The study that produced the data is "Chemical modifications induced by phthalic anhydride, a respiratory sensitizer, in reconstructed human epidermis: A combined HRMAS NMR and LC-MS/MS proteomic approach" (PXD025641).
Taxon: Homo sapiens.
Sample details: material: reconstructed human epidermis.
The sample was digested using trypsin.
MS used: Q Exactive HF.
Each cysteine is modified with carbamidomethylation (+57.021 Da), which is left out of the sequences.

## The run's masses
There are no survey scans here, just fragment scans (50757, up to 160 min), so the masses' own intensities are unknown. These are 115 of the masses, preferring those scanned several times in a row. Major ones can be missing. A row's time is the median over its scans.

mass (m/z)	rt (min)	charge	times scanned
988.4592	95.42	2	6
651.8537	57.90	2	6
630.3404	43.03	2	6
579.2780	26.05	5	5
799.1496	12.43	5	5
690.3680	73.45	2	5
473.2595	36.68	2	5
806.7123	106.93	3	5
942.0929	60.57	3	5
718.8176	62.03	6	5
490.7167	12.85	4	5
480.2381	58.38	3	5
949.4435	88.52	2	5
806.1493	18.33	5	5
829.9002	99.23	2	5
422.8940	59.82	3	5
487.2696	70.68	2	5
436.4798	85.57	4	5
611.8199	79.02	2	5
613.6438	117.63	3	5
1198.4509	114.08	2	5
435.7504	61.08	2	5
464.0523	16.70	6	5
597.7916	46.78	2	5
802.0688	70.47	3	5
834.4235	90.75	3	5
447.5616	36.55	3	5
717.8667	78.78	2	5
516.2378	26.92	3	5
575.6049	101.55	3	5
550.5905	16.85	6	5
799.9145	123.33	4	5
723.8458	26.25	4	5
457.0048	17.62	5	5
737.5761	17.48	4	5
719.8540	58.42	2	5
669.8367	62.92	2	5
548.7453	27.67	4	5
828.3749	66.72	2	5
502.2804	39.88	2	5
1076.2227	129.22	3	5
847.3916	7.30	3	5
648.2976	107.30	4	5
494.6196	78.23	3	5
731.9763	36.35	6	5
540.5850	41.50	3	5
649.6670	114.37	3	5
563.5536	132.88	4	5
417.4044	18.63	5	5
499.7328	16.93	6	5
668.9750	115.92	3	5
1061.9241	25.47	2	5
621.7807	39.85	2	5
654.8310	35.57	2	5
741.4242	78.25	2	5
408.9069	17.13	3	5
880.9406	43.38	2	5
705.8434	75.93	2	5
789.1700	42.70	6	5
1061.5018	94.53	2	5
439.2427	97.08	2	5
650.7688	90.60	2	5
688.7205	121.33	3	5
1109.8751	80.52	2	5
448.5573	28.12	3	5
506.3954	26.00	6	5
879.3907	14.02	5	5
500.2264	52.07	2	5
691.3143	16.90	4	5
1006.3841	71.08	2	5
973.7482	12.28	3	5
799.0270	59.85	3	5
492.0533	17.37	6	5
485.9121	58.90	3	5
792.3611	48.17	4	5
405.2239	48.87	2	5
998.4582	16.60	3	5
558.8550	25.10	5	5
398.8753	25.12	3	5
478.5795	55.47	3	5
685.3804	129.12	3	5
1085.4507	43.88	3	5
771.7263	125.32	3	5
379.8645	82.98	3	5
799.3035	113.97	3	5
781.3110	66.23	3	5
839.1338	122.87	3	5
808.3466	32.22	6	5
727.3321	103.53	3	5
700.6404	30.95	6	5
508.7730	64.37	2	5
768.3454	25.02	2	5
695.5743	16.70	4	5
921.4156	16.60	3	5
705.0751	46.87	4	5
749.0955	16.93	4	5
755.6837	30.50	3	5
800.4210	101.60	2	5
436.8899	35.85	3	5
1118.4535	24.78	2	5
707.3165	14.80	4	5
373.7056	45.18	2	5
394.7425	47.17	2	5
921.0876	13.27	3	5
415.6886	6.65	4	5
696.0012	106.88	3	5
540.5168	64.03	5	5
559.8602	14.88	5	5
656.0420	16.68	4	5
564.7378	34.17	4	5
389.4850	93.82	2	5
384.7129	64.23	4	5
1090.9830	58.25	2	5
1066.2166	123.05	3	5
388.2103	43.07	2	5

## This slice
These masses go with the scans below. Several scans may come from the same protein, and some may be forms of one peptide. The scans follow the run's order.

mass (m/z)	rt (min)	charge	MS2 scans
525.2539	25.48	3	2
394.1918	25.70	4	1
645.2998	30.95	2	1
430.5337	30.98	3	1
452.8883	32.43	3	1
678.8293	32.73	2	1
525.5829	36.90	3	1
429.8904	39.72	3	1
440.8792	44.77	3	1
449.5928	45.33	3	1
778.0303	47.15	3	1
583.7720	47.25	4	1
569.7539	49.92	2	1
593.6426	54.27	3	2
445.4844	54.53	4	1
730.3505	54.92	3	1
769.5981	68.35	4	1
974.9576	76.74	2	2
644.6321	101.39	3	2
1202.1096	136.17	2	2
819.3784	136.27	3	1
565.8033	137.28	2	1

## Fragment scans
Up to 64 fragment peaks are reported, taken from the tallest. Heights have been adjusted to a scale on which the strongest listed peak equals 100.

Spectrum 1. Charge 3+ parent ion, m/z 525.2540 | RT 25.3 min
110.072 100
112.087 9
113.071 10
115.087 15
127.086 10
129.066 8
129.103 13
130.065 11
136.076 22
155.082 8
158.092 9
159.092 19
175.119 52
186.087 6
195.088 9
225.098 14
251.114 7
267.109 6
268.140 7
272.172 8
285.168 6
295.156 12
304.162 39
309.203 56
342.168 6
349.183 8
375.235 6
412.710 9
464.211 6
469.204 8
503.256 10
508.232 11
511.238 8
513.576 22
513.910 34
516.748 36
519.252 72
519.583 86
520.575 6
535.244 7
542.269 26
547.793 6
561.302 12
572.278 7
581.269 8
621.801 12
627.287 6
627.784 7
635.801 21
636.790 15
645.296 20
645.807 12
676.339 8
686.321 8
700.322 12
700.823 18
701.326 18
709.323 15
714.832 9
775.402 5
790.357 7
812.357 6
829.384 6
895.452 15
Fragment matches: {"y1": 175.119, "y2": 304.162, "y4^2+": 295.156, "y7^2+": 516.748, "y8^2+": 581.269, "y9^2+": 645.296, "b2": 285.168, "b4": 542.269, "b9^2+": 635.801, "b10^2+": 700.322, "y1-NH3": 158.092, "y4-NH3": 572.278, "y5-NH3": 701.326, "y6-NH3": 829.384, "y7-NH3^2+": 508.232, "y9-NH3^2+": 636.790, "y10-NH3^2+": 714.832, "b2-NH3": 268.140, "b9-NH3^2+": 627.287, "prec-H2O^3+": 519.252, "prec-NH3^3+": 519.583, "immonium R-NH3": 112.087, "immonium W": 159.092, "b9-NH3^2+ M+1": 627.784, "b10^2+ M+1": 700.823}
Candidate sequences:
1. QRQEWQEREER - 99%
Source protein: Trichohyalin (TCHH, Q07283)

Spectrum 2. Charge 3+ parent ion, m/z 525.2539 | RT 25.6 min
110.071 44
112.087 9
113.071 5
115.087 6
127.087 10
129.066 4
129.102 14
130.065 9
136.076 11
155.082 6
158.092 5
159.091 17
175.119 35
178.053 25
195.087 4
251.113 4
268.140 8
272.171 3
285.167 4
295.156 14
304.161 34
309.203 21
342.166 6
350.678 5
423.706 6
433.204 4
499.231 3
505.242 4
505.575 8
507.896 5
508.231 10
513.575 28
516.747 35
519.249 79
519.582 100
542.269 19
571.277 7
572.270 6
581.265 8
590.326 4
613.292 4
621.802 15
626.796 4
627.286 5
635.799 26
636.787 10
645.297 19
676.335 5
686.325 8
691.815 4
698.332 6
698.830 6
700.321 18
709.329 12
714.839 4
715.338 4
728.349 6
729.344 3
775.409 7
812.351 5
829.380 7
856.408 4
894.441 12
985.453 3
Same precursor as scan 1 and at about the same time. The peaks in common include that scan's b9^2+, b10^2+, y1, y2, y4^2+, y7^2+, y8^2+ and y9^2+.
Fragment matches: {"y1": 175.119, "y2": 304.161, "y3": 433.204, "y4^2+": 295.156, "y6^2+": 423.706, "y7^2+": 516.747, "y8^2+": 581.265, "y9^2+": 645.297, "b2": 285.167, "b4": 542.269, "b5": 728.349, "b6": 856.408, "b7": 985.453, "b8^2+": 571.277, "b9^2+": 635.799, "b10^2+": 700.321, "y1-NH3": 158.092, "y6-NH3": 829.380, "y7-NH3^2+": 508.231, "y9-NH3^2+": 636.787, "y10-NH3^2+": 714.839, "b2-NH3": 268.140, "b9-H2O^2+": 626.796, "b9-NH3^2+": 627.286, "prec-H2O^3+": 519.249, "prec-NH3^3+": 519.582, "immonium R-NH3": 112.087, "immonium W": 159.091, "y10-NH3^2+ M+1": 715.338}
Candidate sequences:
1. QRQEWQEREER - 99%
Source protein: Trichohyalin (TCHH, Q07283)

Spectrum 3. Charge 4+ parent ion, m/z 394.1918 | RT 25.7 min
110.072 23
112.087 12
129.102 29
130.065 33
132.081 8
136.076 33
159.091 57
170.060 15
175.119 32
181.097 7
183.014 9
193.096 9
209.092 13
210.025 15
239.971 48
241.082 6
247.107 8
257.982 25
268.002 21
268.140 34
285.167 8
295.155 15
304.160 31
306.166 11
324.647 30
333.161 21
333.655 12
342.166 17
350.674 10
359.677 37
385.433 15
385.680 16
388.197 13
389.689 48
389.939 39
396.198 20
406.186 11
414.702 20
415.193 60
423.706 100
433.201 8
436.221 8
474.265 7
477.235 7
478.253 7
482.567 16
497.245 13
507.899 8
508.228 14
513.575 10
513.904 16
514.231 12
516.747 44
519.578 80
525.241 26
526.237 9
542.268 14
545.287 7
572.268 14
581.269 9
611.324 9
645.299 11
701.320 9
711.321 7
Same neutral mass as scan 2, at another charge and at about the same time. Shared peaks include that scan's y1, y2, y3, y4^2+, y6^2+, y7^2+, y8^2+ and y9^2+.
Fragment matches: {"y1": 175.119, "y2": 304.160, "y3": 433.201, "y4^2+": 295.155, "y5^2+": 359.677, "y6^2+": 423.706, "y7^2+": 516.747, "y8^2+": 581.269, "y9^2+": 645.299, "y10^3+": 482.567, "b2": 285.167, "b4": 542.268, "y3-H2O": 415.193, "y5-NH3": 701.320, "y5-H2O^2+": 350.674, "y6-H2O^2+": 414.702, "y7-NH3^2+": 508.228, "b2-NH3": 268.140, "b3-NH3": 396.198, "b4-NH3": 525.241, "b5-NH3": 711.321, "prec-H2O^4+": 389.689, "prec-NH3^4+": 389.939, "immonium R-NH3": 112.087, "immonium W": 159.091}
Candidate sequences:
1. QRQEWQEREER - 99%
Source protein: Trichohyalin (TCHH, Q07283)

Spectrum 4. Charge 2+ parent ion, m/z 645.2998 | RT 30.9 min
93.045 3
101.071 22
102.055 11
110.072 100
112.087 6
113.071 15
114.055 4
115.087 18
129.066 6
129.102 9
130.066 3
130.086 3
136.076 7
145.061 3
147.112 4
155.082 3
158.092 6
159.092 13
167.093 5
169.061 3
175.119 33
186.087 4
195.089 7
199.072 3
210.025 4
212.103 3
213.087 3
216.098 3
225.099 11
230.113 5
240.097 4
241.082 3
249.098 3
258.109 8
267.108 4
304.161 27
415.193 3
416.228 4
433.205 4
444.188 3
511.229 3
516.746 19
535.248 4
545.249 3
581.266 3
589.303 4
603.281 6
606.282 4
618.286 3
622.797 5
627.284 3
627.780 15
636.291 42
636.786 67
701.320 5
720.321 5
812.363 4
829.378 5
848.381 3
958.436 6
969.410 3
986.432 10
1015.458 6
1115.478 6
Compared with scan 3, this peptide measures about 284.15 Da lighter. Shared peaks include that scan's y1, y2, y3, y7^2+ and y8^2+. Moved by the same mass: that scan's b4 to 258.109 (b2 here).
Fragment matches: {"y1": 175.119, "y2": 304.161, "y3": 433.205, "y4": 589.303, "y7^2+": 516.746, "y8^2+": 581.266, "b2": 258.109, "b3": 444.188, "b7": 986.432, "b8": 1115.478, "y1-NH3": 158.092, "y3-H2O": 415.193, "y5-NH3": 701.320, "y6-NH3": 829.378, "y7-NH3": 1015.458, "b2-H2O": 240.097, "b2-NH3": 241.082, "b7-NH3": 969.410, "a1": 101.071, "a2": 230.113, "a7": 958.436, "prec-H2O^2+": 636.291, "prec-NH3^2+": 636.786, "immonium E": 102.055, "immonium R-NH3": 112.087, "immonium W": 159.092}
Candidate sequences:
1. QEWQEREER - 99%
Source protein: Trichohyalin (TCHH, Q07283)

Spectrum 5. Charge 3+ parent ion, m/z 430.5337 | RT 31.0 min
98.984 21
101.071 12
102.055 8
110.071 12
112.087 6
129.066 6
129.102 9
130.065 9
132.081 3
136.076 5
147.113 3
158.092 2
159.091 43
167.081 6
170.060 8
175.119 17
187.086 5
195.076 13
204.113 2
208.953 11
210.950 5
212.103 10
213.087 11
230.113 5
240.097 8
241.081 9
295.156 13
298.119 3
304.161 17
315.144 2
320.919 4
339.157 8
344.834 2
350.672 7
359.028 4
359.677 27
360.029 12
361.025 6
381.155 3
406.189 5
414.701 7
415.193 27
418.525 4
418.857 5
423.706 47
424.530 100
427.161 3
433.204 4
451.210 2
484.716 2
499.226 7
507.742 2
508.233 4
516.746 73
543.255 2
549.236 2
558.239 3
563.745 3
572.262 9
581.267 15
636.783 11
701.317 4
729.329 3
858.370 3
Same neutral mass as scan 4, at another charge and at about the same time. The peaks in common include scan 4's y1, y2, y3, y7^2+ and y8^2+.
Fragment matches: {"y1": 175.119, "y2": 304.161, "y3": 433.204, "y4^2+": 295.156, "y5^2+": 359.677, "y6^2+": 423.706, "y7^2+": 516.746, "y7^3+": 344.834, "y8^2+": 581.267, "b8^2+": 558.239, "y1-NH3": 158.092, "y3-H2O": 415.193, "y5-NH3": 701.317, "y5-H2O^2+": 350.672, "y6-H2O^2+": 414.701, "y7-H2O^2+": 507.742, "y7-NH3^2+": 508.233, "y8-H2O^2+": 572.262, "b2-H2O": 240.097, "b2-NH3": 241.081, "b3-NH3": 427.161, "b7-H2O^2+": 484.716, "b8-H2O^2+": 549.236, "a1": 101.071, "a2": 230.113, "prec-H2O^3+": 424.530, "int. WQ": 315.144, "int. QERE": 543.255, "immonium E": 102.055, "immonium R-NH3": 112.087, "immonium W": 159.091}
Candidate sequences:
1. QEWQEREER - 99%
Source protein: Trichohyalin (TCHH, Q07283)

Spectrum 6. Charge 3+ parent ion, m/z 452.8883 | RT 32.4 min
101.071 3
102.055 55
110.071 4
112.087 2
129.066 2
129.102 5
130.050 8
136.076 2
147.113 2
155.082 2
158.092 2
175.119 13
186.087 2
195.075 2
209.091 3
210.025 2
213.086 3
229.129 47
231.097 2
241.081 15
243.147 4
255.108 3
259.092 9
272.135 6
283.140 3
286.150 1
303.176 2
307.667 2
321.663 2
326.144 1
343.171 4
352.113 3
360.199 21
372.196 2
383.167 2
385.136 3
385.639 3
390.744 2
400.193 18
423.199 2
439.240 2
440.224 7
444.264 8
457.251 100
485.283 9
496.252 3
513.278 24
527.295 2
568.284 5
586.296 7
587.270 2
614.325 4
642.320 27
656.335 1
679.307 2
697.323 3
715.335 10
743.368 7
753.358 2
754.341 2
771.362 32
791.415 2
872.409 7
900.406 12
Fragment matches: {"y1": 175.119, "y2": 303.176, "y3": 360.199, "y4": 457.251, "y4^2+": 229.129, "y5": 586.296, "y6": 715.335, "b2": 272.135, "b3": 400.193, "b4": 513.278, "b5": 642.320, "b5^2+": 321.663, "b6": 771.362, "b7": 900.406, "y1-NH3": 158.092, "y2-NH3": 286.150, "y3-NH3": 343.171, "y4-H2O": 439.240, "y4-NH3": 440.224, "y5-H2O": 568.284, "y6-H2O": 697.323, "b2-NH3": 255.108, "b3-NH3": 383.167, "b4-NH3": 496.252, "b6-H2O": 753.358, "b6-NH3": 754.341, "a3": 372.196, "a4": 485.283, "a5": 614.325, "a6": 743.368, "a7": 872.409, "int. PG": 155.082, "int. GQ": 186.087, "int. EE-CO": 231.097, "int. EE-H2O": 241.081, "int. EE": 259.092, "int. PGQ": 283.140, "int. RQLE": 527.295, "immonium Q": 101.071, "immonium E": 102.055, "immonium R-NH3": 112.087}
Candidate sequences:
1. DRQLEEEPGQR - 99%
Source protein: Trichohyalin (TCHH, Q07283)

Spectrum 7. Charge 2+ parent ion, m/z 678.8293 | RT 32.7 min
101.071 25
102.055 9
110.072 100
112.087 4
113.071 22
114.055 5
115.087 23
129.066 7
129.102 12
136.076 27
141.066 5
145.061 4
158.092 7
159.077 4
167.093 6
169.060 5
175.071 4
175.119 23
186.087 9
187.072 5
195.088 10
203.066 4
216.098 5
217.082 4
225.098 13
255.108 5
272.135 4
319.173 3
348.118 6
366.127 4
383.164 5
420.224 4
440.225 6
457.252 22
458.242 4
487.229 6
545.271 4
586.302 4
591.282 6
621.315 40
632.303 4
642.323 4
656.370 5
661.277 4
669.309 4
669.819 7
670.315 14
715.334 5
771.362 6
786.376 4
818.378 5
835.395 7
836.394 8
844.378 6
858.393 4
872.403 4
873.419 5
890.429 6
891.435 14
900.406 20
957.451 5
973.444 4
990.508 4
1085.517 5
Same neutral mass as scan 6, at another charge and at about the same time. Shared peaks include that scan's b2, b5, b6, b7, y1, y4 and y6.
Fragment matches: {"y1": 175.119, "y4": 457.252, "y6": 715.334, "y7": 844.378, "y9": 1085.517, "y10^2+": 621.315, "b2": 272.135, "b5": 642.323, "b6": 771.362, "b7": 900.406, "y1-NH3": 158.092, "y4-NH3": 440.225, "b2-NH3": 255.108, "b3-NH3": 383.164, "prec-H2O^2+": 669.819, "prec-NH3^2+": 670.315, "immonium Q": 101.071, "immonium E": 102.055, "immonium R-NH3": 112.087}
Candidate sequences:
1. DRQLEEEPGQR - 99%
Source protein: Trichohyalin (TCHH, Q07283)

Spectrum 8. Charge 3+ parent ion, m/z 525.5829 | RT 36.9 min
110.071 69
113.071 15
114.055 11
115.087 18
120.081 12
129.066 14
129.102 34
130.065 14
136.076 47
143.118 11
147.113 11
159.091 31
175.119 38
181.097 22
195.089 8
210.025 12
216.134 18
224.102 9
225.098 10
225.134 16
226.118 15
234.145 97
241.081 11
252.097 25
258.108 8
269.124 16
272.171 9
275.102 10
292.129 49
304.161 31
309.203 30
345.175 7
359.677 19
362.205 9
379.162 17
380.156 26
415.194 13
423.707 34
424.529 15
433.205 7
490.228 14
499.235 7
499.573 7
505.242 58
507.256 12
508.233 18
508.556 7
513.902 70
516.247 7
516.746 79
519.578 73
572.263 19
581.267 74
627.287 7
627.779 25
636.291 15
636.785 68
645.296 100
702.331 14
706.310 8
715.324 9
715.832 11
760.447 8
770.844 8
Relative to scan 1, the neutral mass is about 0.99 Da heavier. Shared peaks include scan 1's y1, y2, y7^2+, y8^2+ and y9^2+. Moved by the same mass, divided by the ion's charge: that scan's b9^2+ to 636.291.
Fragment matches: {"y1": 175.119, "y2": 304.161, "y3": 433.205, "y5^2+": 359.677, "y6^2+": 423.707, "y7^2+": 516.746, "y8^2+": 581.267, "y9^2+": 645.296, "b9^2+": 636.291, "y3-H2O": 415.194, "y7-NH3^2+": 508.233, "y8-H2O^2+": 572.263, "y9-NH3^2+": 636.785, "y10-NH3^2+": 715.324, "b2-NH3": 269.124, "b9-H2O^2+": 627.287, "b9-NH3^2+": 627.779, "prec-H2O^3+": 519.578, "int. QE": 258.108, "immonium W": 159.091, "y10-NH3^2+ M+1": 715.832}
Candidate sequences:
1. QR(+0.98)QEWQEREER - 85%
Source protein: Trichohyalin (TCHH, Q07283)

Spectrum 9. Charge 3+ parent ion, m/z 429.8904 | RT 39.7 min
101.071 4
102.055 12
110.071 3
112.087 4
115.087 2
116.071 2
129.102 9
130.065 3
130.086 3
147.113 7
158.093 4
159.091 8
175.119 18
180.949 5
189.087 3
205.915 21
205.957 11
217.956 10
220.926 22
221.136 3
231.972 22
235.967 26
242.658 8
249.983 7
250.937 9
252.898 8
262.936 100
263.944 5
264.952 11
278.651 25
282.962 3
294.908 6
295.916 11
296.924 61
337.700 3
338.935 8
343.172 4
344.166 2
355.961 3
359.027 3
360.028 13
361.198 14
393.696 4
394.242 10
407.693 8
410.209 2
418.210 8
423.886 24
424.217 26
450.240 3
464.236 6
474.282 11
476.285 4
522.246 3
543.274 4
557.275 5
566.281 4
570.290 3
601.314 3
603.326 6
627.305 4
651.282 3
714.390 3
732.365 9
Fragment matches: {"y1": 175.119, "y2": 361.198, "y3": 474.282, "y4": 603.326, "y5": 732.365, "b3^2+": 221.136, "b4^2+": 278.651, "b5^2+": 343.172, "b6^2+": 407.693, "b7^2+": 464.236, "b8^2+": 557.275, "y1-NH3": 158.093, "a1": 101.071, "prec-H2O^3+": 423.886, "prec-NH3^3+": 424.217, "immonium E": 102.055, "immonium R-NH3": 112.087, "immonium W": 159.091}
Candidate sequences:
1. QRRDEELWR - 99%
Source protein: Trichohyalin (TCHH, Q07283)

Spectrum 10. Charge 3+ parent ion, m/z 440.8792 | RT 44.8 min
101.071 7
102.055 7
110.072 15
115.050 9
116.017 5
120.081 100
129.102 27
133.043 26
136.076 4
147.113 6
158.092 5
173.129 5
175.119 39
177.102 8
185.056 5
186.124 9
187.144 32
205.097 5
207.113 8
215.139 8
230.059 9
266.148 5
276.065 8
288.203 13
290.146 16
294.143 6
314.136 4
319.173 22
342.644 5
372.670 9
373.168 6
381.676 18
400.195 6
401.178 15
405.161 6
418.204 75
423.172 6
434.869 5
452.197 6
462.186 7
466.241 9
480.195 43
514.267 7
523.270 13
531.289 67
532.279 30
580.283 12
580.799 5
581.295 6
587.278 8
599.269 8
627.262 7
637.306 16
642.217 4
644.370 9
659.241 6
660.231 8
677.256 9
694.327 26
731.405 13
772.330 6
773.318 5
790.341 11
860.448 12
Fragment matches: {"y1": 175.119, "y2": 290.146, "y3": 418.204, "y4": 531.289, "y4^2+": 266.148, "y5": 644.370, "y6": 731.405, "y7": 860.448, "y10^2+": 580.799, "b2": 276.065, "b6": 677.256, "b7": 790.341, "y1-NH3": 158.092, "y3-H2O": 400.195, "y3-NH3": 401.178, "y4-NH3": 514.267, "b6-H2O": 659.241, "b6-NH3": 660.231, "b7-H2O": 772.330, "b7-NH3": 773.318, "a1": 133.043, "immonium Q": 101.071, "immonium E": 102.055}
Candidate sequences:
1. CDGKESLLQDR - 99%
Source protein: Trichohyalin (TCHH, Q07283)
Probable second peptide in the scan: HGGGGGGFGGGGFGSR, 3+, precursor 440.87. Ions: y3 319.173, b6 423.172, y4 466.241, b7 480.195, y6 580.283, b8 627.262, y7 637.306, y8 694.327

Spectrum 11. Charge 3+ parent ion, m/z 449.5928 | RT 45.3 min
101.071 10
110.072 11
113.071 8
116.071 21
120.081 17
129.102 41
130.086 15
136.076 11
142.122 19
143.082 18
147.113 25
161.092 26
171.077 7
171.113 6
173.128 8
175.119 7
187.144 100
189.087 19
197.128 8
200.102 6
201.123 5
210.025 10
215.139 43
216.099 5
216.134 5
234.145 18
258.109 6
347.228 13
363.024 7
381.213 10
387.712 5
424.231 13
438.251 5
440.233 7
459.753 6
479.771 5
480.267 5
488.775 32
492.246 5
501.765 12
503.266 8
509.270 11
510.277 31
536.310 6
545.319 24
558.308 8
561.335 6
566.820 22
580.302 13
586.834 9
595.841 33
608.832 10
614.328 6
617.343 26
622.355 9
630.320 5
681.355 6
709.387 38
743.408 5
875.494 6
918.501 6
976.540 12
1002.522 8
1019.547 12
Fragment matches: {"y1": 147.113, "y2": 234.145, "y3": 347.228, "y5": 561.335, "y8": 918.501, "y8^2+": 459.753, "y9": 1019.547, "y9^2+": 510.277, "y10^2+": 566.820, "y11^2+": 617.343, "b2": 215.139, "y1-H2O": 129.102, "y1-NH3": 130.086, "y2-H2O": 216.134, "y9-NH3": 1002.522, "y9-NH3^2+": 501.765, "y10-NH3^2+": 558.308, "y11-NH3^2+": 608.832, "b2-H2O": 197.128, "a2": 187.144, "int. LS-CO": 173.128, "int. LS": 201.123, "int. TN": 216.099}
Candidate sequences:
1. ITITNDKGR(+0.98)LSK - 90%
Source protein: Heat shock cognate 71 kDa protein (HSPA8, P11142) (or a close relative)

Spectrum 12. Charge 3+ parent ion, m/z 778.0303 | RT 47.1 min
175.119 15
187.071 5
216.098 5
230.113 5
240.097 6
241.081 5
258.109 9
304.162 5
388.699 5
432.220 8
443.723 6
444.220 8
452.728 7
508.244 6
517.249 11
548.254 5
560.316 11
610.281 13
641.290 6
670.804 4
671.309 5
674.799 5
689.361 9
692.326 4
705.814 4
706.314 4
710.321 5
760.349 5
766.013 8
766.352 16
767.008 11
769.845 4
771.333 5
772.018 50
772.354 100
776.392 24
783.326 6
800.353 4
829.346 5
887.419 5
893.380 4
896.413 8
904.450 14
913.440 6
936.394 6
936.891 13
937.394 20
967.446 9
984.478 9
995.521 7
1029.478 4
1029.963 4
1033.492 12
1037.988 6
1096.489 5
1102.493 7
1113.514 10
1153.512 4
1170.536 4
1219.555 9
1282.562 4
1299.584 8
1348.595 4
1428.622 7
Fragment matches: {"y1": 175.119, "y2": 304.162, "y3": 432.220, "y4": 560.316, "y5": 689.361, "y6": 776.392, "y6^2+": 388.699, "y7": 904.450, "y7^2+": 452.728, "y8": 1033.492, "y8^2+": 517.249, "y10": 1219.555, "y10^2+": 610.281, "y11": 1348.595, "y11^2+": 674.799, "y12^2+": 710.321, "y17^2+": 1037.988, "y17^3+": 692.326, "b2": 258.109, "b5": 671.309, "b6": 800.353, "b7": 913.440, "b8": 984.478, "b9": 1113.514, "b10": 1170.536, "b11": 1299.584, "b12": 1428.622, "y7-NH3": 887.419, "y7-H2O^2+": 443.723, "y8-H2O^2+": 508.244, "y17-NH3^2+": 1029.478, "b2-H2O": 240.097, "b2-NH3": 241.081, "b6-NH3": 783.326, "b7-NH3": 896.413, "b8-NH3": 967.446, "b9-NH3": 1096.489, "b9-H2O^2+": 548.254, "b10-NH3": 1153.512, "b11-NH3": 1282.562, "b11-H2O^2+": 641.290, "b12-H2O^2+": 705.814, "b13-H2O^2+": 769.845, "a2": 230.113, "prec-H2O^3+": 772.018, "prec-NH3^3+": 772.354, "int. EG": 187.071, "int. QS": 216.098, "b12-H2O^2+ M+1": 706.314}
Candidate sequences:
1. QEQERELAEGEEQSEKQER - 99%
Source protein: Trichohyalin (TCHH, Q07283)

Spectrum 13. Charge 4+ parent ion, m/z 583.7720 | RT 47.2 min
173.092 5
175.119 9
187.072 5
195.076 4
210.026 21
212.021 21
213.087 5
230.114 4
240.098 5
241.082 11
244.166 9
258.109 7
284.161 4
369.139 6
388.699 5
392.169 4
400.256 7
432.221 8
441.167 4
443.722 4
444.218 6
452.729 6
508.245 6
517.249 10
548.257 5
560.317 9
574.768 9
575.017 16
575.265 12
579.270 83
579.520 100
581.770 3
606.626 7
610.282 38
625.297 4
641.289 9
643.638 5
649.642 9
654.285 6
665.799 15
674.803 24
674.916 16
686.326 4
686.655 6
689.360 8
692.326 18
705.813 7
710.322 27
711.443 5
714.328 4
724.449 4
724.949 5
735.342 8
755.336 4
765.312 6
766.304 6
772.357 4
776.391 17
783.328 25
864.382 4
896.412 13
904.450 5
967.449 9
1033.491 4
The same neutral mass as scan 12, at another charge and at about the same time. The peaks in common include that scan's y7, y7^2+, y8, y8^2+, y10^2+, y11^2+, y12^2+ and y17^3+.
Fragment matches: {"y1": 175.119, "y3": 432.221, "y4": 560.317, "y5": 689.360, "y6": 776.391, "y6^2+": 388.699, "y7": 904.450, "y7^2+": 452.729, "y8": 1033.491, "y8^2+": 517.249, "y9^2+": 581.770, "y10^2+": 610.282, "y11^2+": 674.803, "y12^2+": 710.322, "y15^3+": 606.626, "y16^3+": 649.642, "y17^3+": 692.326, "y18^3+": 735.342, "b2": 258.109, "y7-H2O^2+": 443.722, "y7-NH3^2+": 444.218, "y8-H2O^2+": 508.245, "y11-H2O^2+": 665.799, "b2-H2O": 240.098, "b2-NH3": 241.082, "b3-NH3": 369.139, "b5-NH3": 654.285, "b6-NH3": 783.328, "b6-NH3^2+": 392.169, "b7-NH3": 896.412, "b8-NH3": 967.449, "b9-H2O^2+": 548.257, "b11-H2O^2+": 641.289, "b12-H2O^2+": 705.813, "a2": 230.114, "prec-H2O^4+": 579.270, "prec-NH3^4+": 579.520, "int. EG": 187.072}
Candidate sequences:
1. QEQERELAEGEEQSEKQER - 99%
Source protein: Trichohyalin (TCHH, Q07283)

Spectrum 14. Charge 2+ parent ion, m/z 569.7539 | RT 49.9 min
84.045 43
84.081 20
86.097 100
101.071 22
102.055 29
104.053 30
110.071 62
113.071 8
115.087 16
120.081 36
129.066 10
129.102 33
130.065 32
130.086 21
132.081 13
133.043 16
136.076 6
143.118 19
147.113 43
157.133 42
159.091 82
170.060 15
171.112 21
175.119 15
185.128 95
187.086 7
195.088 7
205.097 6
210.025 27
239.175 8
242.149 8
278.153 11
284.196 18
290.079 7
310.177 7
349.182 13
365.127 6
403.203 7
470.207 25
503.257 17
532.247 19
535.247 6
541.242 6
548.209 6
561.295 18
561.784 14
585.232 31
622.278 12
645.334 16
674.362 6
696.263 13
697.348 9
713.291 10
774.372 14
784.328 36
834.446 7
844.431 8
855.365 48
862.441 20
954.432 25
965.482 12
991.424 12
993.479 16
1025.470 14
Fragment matches: {"y1": 175.119, "y3": 403.203, "y4": 532.247, "y5": 645.334, "y6": 774.372, "y8": 991.424, "b2": 205.097, "b3": 365.127, "b2-H2O": 187.086, "immonium E-H2O": 84.045, "immonium L/I": 86.097, "immonium E": 102.055, "immonium F": 120.081, "immonium C(cam)": 133.043}
Candidate sequences:
1. FGCEIENNR - 99%
Source protein: Zinc-alpha-2-glycoprotein (AZGP1, P25311)

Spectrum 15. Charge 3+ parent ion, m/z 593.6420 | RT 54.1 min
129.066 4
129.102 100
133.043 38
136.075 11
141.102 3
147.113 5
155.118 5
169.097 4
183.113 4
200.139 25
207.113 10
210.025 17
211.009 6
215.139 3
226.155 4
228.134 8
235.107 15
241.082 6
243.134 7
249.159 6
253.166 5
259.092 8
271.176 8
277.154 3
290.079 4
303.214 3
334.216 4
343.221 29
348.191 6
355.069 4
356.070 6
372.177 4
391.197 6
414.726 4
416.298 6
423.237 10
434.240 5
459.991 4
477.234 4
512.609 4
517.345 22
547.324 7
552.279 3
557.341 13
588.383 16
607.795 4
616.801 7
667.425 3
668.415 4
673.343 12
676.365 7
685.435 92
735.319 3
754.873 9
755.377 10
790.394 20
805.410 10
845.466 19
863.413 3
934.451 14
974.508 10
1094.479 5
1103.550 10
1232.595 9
Fragment matches: {"y1": 147.113, "y2": 303.214, "y3": 416.298, "y4": 517.345, "y5": 588.383, "y6": 685.435, "y6^2+": 343.221, "y7": 845.466, "y7^2+": 423.237, "y8": 974.508, "y9": 1103.550, "y9^2+": 552.279, "y10": 1232.595, "y10^2+": 616.801, "y11^2+": 673.343, "y12^2+": 754.873, "y13^2+": 790.394, "b2": 200.139, "b3": 271.176, "b4": 434.240, "b5": 547.324, "b6": 676.365, "b7": 805.410, "b8": 934.451, "b9": 1094.479, "y1-H2O": 129.102, "y6-H2O": 667.425, "y6-NH3": 668.415, "y6-H2O^2+": 334.216, "y7-NH3^2+": 414.726, "y10-H2O^2+": 607.795, "b2-NH3": 183.113, "b3-H2O": 253.166, "int. PA-CO": 141.102, "int. PA": 169.097, "int. AY-CO": 207.113, "int. TL": 215.139, "int. AY": 235.107, "int. EE-H2O": 241.082, "int. LE": 243.134, "int. YL-CO": 249.159, "int. EE": 259.092, "int. YL": 277.154, "int. EC": 290.079, "int. AYL": 348.191, "int. LEE": 372.177, "int. AYLE": 477.234, "immonium C(cam)": 133.043, "immonium Y": 136.075, "y12^2+ M+1": 755.377}
Candidate sequences:
1. AKAYLEEECPATLRK - 99%
Source protein: Zinc-alpha-2-glycoprotein (AZGP1, P25311)

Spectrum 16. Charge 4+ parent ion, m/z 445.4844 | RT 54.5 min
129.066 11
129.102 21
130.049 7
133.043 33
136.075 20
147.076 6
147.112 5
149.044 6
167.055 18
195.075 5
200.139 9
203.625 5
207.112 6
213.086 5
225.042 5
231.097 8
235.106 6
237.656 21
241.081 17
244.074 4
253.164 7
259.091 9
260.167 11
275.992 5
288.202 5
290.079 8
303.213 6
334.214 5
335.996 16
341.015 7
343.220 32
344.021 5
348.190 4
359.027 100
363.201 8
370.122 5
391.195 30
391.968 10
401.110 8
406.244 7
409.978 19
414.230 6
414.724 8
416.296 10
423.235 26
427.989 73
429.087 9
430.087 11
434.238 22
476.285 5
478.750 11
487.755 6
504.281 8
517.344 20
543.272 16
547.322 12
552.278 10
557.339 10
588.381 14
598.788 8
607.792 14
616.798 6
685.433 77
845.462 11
Same neutral mass as scan 15, in a different charge state and at about the same time. Shared peaks include scan 15's y4, y5, y6, y6^2+, y7, y7^2+, y9^2+ and y10^2+.
Fragment matches: {"y1": 147.112, "y2": 303.213, "y3": 416.296, "y4": 517.344, "y5": 588.381, "y6": 685.433, "y6^2+": 343.220, "y7": 845.462, "y7^2+": 423.235, "y8^2+": 487.755, "y9^2+": 552.278, "y10^2+": 616.798, "b2": 200.139, "b4": 434.238, "b5": 547.322, "y1-H2O": 129.102, "y6-H2O^2+": 334.214, "y7-H2O^2+": 414.230, "y7-NH3^2+": 414.724, "y8-H2O^2+": 478.750, "y9-H2O^2+": 543.272, "y10-H2O^2+": 607.792, "b3-H2O": 253.164, "a4": 406.244, "int. AYL": 348.190, "int. KAY": 363.201, "int. KAYL": 476.285, "immonium C(cam)": 133.043, "immonium Y": 136.075}
Candidate sequences:
1. AKAYLEEECPATLRK - 99%
Source protein: Zinc-alpha-2-glycoprotein (AZGP1, P25311)

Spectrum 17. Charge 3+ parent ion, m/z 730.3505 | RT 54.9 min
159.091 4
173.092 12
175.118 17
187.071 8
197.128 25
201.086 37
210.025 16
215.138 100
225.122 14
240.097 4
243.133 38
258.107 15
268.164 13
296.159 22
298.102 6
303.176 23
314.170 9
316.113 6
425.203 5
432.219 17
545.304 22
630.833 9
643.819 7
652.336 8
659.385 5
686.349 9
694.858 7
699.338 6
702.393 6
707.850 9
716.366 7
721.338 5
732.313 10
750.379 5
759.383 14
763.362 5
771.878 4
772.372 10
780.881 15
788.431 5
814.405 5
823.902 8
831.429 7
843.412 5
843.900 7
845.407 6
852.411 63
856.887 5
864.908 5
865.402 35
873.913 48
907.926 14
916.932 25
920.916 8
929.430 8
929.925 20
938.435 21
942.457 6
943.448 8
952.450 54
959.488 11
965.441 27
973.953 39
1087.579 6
Fragment matches: {"y1": 175.118, "y2": 303.176, "y3": 432.219, "y4": 545.304, "y5": 702.393, "y6": 831.429, "y7": 959.488, "y8": 1087.579, "y10^2+": 652.336, "y11^2+": 716.366, "y12^2+": 780.881, "y13^2+": 845.407, "y14^2+": 873.913, "y15^2+": 938.435, "y16^2+": 973.953, "b2": 243.133, "b3": 314.170, "y6-NH3": 814.405, "y7-NH3": 942.457, "y10-NH3^2+": 643.819, "y11-NH3^2+": 707.850, "y12-H2O^2+": 771.878, "y12-NH3^2+": 772.372, "y14-H2O^2+": 864.908, "y14-NH3^2+": 865.402, "y15-H2O^2+": 929.430, "y15-NH3^2+": 929.925, "y16-NH3^2+": 965.441, "b2-H2O": 225.122, "b3-H2O": 296.159, "b4-H2O": 425.203, "a2": 215.138, "int. AE-CO": 173.092, "int. EG": 187.071, "int. AE": 201.086, "int. EQ-H2O": 240.097, "int. EQ": 258.107, "int. EGE-H2O": 298.102, "int. EGE": 316.113}
Candidate sequences:
1. ELAEGEEQSEKQER(+0.98)LEQR - 90%
Source protein: Trichohyalin (TCHH, Q07283)

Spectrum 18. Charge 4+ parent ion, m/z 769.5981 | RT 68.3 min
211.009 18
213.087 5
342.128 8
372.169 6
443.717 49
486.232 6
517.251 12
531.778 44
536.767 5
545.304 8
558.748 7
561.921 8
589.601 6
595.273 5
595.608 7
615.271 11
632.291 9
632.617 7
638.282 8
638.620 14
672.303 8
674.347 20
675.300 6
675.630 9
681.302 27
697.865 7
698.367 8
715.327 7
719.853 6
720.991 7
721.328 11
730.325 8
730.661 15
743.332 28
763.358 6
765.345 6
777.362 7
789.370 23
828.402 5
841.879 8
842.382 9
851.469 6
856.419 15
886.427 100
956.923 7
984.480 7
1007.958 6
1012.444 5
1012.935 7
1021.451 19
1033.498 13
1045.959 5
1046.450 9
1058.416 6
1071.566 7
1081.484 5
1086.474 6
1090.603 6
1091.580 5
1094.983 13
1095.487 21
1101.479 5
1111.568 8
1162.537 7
Fragment matches: {"y4": 545.304, "y5": 674.347, "y6": 789.370, "y7": 886.427, "y7^2+": 443.717, "y8": 1033.498, "y8^2+": 517.251, "y9": 1162.537, "y17^2+": 1045.959, "b4": 486.232, "b5": 615.271, "b6": 743.332, "b6^2+": 372.169, "b7": 856.419, "b8": 984.480, "b13^2+": 777.362, "b14^2+": 841.879, "b15^3+": 595.273, "b16^2+": 956.923, "b16^3+": 638.282, "b17^2+": 1021.451, "b17^3+": 681.302, "b18^2+": 1094.983, "b18^3+": 730.325, "y18-NH3^2+": 1101.479, "b17-H2O^2+": 1012.444, "b17-NH3^2+": 1012.935, "b18-NH3^2+": 1086.474, "int. PD": 213.087, "int. PDE": 342.128, "b15^3+ M+1": 595.608, "b16^3+ M+1": 638.620, "b18^3+ M+1": 730.661, "b14^2+ M+1": 842.382, "b18^2+ M+1": 1095.487}
Candidate sequences:
1. RAEEEQLQSCKGHETEEFPDEEQLR isolated at M+1 - 99%
Source protein: Trichohyalin (TCHH, Q07283)

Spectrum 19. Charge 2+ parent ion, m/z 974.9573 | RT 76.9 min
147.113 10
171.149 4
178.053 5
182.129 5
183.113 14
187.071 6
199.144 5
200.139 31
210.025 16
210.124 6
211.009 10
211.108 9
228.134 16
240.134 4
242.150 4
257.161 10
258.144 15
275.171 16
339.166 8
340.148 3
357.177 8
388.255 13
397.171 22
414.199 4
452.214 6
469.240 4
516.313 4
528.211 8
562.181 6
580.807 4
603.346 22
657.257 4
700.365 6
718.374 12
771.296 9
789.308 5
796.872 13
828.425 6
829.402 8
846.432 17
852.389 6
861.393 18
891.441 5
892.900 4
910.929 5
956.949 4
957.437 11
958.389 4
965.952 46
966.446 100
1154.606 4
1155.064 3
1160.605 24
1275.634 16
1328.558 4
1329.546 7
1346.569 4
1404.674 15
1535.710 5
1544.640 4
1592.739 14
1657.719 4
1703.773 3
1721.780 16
Fragment matches: {"y1": 147.113, "y2": 275.171, "y3": 388.255, "y4": 516.313, "y5": 603.346, "y6": 718.374, "y7": 846.432, "y9": 1160.605, "y9^2+": 580.807, "y10": 1275.634, "y11": 1404.674, "y12": 1535.710, "y13": 1592.739, "y13^2+": 796.872, "y14": 1721.780, "y14^2+": 861.393, "y15^2+": 910.929, "b2": 228.134, "b3": 357.177, "b4": 414.199, "b7": 789.308, "b11": 1346.569, "y2-H2O": 257.161, "y2-NH3": 258.144, "y6-H2O": 700.365, "y7-H2O": 828.425, "y7-NH3": 829.402, "y14-H2O": 1703.773, "y14-H2O^2+": 852.389, "b2-H2O": 210.124, "b2-NH3": 211.108, "b3-H2O": 339.166, "b3-NH3": 340.148, "b4-NH3": 397.171, "b5-NH3": 528.211, "b6-NH3": 657.257, "b7-H2O": 771.296, "b11-H2O": 1328.558, "b11-NH3": 1329.546, "b13-NH3": 1544.640, "b14-NH3": 1657.719, "b15-H2O^2+": 892.900, "a2": 200.139, "prec-H2O^2+": 965.952, "prec-NH3^2+": 966.446, "int. EG": 187.071, "int. QL": 242.150}
Candidate sequences:
1. QVEGMEDWKQDSQLQK - 99%
Source protein: Zinc-alpha-2-glycoprotein (AZGP1, P25311)

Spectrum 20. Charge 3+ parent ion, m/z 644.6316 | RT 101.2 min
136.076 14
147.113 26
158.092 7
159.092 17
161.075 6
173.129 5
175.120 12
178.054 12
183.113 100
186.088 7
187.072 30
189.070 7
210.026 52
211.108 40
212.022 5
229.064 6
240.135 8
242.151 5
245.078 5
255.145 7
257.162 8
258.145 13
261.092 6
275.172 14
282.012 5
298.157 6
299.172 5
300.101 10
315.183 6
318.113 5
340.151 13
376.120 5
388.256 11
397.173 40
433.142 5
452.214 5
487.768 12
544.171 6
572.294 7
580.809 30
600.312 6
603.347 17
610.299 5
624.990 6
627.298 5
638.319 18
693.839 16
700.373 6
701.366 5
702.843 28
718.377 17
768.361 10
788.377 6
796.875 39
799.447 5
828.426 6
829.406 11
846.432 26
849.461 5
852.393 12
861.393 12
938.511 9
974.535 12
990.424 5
Relative to scan 19, this peptide measures about 17.03 Da lighter. Recurring here: that scan's y2, y3, y5, y6, y7, y9^2+, y13^2+ and y14^2+. Moved by the same mass: that scan's b2 to 211.108, b3 to 340.151, b4 to 397.173.
Fragment matches: {"y1": 147.113, "y2": 275.172, "y3": 388.256, "y5": 603.347, "y6": 718.377, "y7": 846.432, "y8": 974.535, "y8^2+": 487.768, "y9^2+": 580.809, "y10^2+": 638.319, "y11^2+": 702.843, "y12^2+": 768.361, "y13^2+": 796.875, "y14^2+": 861.393, "b2": 211.108, "b3": 340.151, "b4": 397.173, "y2-H2O": 257.162, "y2-NH3": 258.145, "y7-H2O": 828.426, "y7-NH3": 829.406, "y9-NH3^2+": 572.294, "y11-H2O^2+": 693.839, "y14-H2O^2+": 852.393, "a2": 183.113, "int. GM-CO": 161.075, "int. EG": 187.072, "int. GM": 189.070, "int. QL": 242.151, "int. ED": 245.078, "int. ME": 261.092, "int. EGM-H2O": 300.101, "int. WK": 315.183, "int. EGM": 318.113, "int. MED": 376.120, "int. GMED": 433.142, "immonium W": 159.092}
Candidate sequences:
1. (-17.03)-QVEGMEDWKQDSQLQK - 99%
Source protein: Zinc-alpha-2-glycoprotein (AZGP1, P25311)

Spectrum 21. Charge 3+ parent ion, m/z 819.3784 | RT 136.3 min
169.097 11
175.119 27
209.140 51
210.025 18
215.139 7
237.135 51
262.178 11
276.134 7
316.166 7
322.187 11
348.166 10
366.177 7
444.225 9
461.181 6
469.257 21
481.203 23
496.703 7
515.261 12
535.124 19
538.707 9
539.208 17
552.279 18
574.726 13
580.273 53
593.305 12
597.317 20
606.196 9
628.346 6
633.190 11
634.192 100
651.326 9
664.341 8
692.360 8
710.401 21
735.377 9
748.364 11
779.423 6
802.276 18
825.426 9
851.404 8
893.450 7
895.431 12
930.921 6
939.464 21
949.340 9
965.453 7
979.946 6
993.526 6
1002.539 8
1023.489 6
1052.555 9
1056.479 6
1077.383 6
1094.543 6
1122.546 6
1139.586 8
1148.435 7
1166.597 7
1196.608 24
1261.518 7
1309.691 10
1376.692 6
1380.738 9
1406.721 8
Fragment matches: nothing assigned
Candidate sequences: unassigned

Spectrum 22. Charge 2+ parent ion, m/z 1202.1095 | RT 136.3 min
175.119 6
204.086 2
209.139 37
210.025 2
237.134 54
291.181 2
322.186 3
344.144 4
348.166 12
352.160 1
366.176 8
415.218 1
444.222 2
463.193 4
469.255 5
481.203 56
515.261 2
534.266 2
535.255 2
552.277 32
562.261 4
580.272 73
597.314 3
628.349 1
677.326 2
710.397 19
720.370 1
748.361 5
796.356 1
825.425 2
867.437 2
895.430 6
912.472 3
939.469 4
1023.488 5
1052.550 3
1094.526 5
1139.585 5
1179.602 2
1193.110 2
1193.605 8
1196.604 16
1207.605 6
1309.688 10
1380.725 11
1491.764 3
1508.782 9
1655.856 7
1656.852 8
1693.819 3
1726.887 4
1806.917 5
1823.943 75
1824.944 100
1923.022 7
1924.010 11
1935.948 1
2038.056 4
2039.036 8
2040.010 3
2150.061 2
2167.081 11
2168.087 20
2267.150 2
Fragment matches: {"y1": 175.119, "y2": 322.186, "y3": 469.255, "y4": 597.314, "y5": 710.397, "y6": 825.425, "y7": 939.469, "y8": 1052.550, "y9": 1139.585, "y10": 1196.604, "y11": 1309.688, "y12": 1380.725, "y13": 1508.782, "y14": 1655.856, "y15": 1726.887, "y16": 1823.943, "y16^2+": 912.472, "y17": 1923.022, "y19": 2167.081, "b2": 237.134, "b3": 366.176, "b4": 481.203, "b5": 580.272, "b6": 677.326, "b7": 748.361, "b8": 895.430, "b9": 1023.488, "b10": 1094.526, "b11": 1207.605, "b16": 1693.819, "y13-NH3": 1491.764, "y19-NH3": 2150.061, "b3-H2O": 348.166, "b4-H2O": 463.193, "b5-H2O": 562.261, "a2": 209.139, "a5": 552.277, "a7": 720.370, "a8": 867.437, "prec-H2O^2+": 1193.110, "int. VED": 344.144, "int. PAFQ": 444.222, "int. PAFQA": 515.261, "int. PAFQAL": 628.349, "y14 M+1": 1656.852, "y16 M+1": 1824.944, "y17 M+1": 1924.010, "y19 M+1": 2168.087}
Candidate sequences:
1. HVEDVPAFQALGSLNDLQFFR - 99%
Source protein: Zinc-alpha-2-glycoprotein (AZGP1, P25311)

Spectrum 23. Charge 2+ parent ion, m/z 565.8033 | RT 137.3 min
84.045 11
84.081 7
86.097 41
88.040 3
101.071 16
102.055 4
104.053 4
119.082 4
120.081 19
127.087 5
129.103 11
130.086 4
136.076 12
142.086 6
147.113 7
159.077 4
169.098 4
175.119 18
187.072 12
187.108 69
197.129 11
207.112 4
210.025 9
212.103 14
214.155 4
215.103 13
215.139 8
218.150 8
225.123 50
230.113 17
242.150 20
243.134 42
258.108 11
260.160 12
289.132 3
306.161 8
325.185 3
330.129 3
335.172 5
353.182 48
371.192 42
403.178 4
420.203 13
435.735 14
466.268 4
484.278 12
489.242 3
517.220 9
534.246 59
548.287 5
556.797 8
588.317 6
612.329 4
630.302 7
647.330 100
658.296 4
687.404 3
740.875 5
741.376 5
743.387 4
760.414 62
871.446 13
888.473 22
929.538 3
Fragment matches: {"y1": 147.113, "y5": 647.330, "y6": 760.414, "y7": 888.473, "b2": 243.134, "b3": 371.192, "b4": 484.278, "b7^2+": 435.735, "y1-H2O": 129.103, "y1-NH3": 130.086, "y5-NH3": 630.302, "y6-NH3": 743.387, "y7-NH3": 871.446, "b2-H2O": 225.123, "b3-H2O": 353.182, "b4-H2O": 466.268, "a2": 215.139, "prec-H2O^2+": 556.797, "int. QL-CO": 214.155, "int. EQ-CO": 230.113, "int. QL": 242.150, "int. EQ": 258.108, "immonium E-H2O": 84.045, "immonium K-NH3": 84.081, "immonium L/I": 86.097, "immonium Q": 101.071, "immonium E": 102.055}
Candidate sequences:
1. LEQLEKENK - 45%
2. LEQIEKENK - 45%
These differ only by I and L, which have the same mass.
Source protein: Girdin (CCDC88A, Q3V6T2) (or a close relative)

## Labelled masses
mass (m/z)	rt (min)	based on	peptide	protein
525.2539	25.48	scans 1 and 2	QRQEWQEREER	TCHH
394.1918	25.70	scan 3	QRQEWQEREER	TCHH
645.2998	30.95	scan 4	QEWQEREER	TCHH
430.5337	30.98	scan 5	QEWQEREER	TCHH
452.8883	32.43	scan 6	DRQLEEEPGQR	TCHH
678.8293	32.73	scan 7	DRQLEEEPGQR	TCHH
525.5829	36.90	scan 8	QR(+0.98)QEWQEREER	TCHH
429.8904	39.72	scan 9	QRRDEELWR	TCHH
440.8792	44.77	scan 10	CDGKESLLQDR	TCHH
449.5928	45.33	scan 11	ITITNDKGR(+0.98)LSK	HSPA8 (or a close relative)
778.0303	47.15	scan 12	QEQERELAEGEEQSEKQER	TCHH
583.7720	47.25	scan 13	QEQERELAEGEEQSEKQER	TCHH
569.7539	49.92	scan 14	FGCEIENNR	AZGP1
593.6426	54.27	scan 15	AKAYLEEECPATLRK	AZGP1
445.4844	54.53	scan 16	AKAYLEEECPATLRK	AZGP1
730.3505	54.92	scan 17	ELAEGEEQSEKQER(+0.98)LEQR	TCHH
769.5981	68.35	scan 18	RAEEEQLQSCKGHETEEFPDEEQLR isolated at M+1	TCHH
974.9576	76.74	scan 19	QVEGMEDWKQDSQLQK	AZGP1
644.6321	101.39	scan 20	(-17.03)-QVEGMEDWKQDSQLQK	AZGP1
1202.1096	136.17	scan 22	HVEDVPAFQALGSLNDLQFFR	AZGP1
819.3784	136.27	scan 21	no label	-
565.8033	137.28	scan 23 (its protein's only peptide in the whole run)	LEQLEKENK (I or L uncertain)	CCDC88A (or a close relative) (rests on one peptide)

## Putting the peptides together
- Scans 1, 2, 3, 4, 5, 6, 7, 8, 9, 10, 12, 13, 17 and 18: 8 peptides of Trichohyalin (TCHH, Q07283). These scans cover residues 103-113, 126-136, 142-164 and 167-211 of its 1943 residues.
- Scans 14, 15, 16, 19, 20 and 22: 4 peptides of Zinc-alpha-2-glycoprotein (AZGP1, P25311). These scans cover residues 40-60, 76-91, 121-129 and 178-192 of its 298 residues.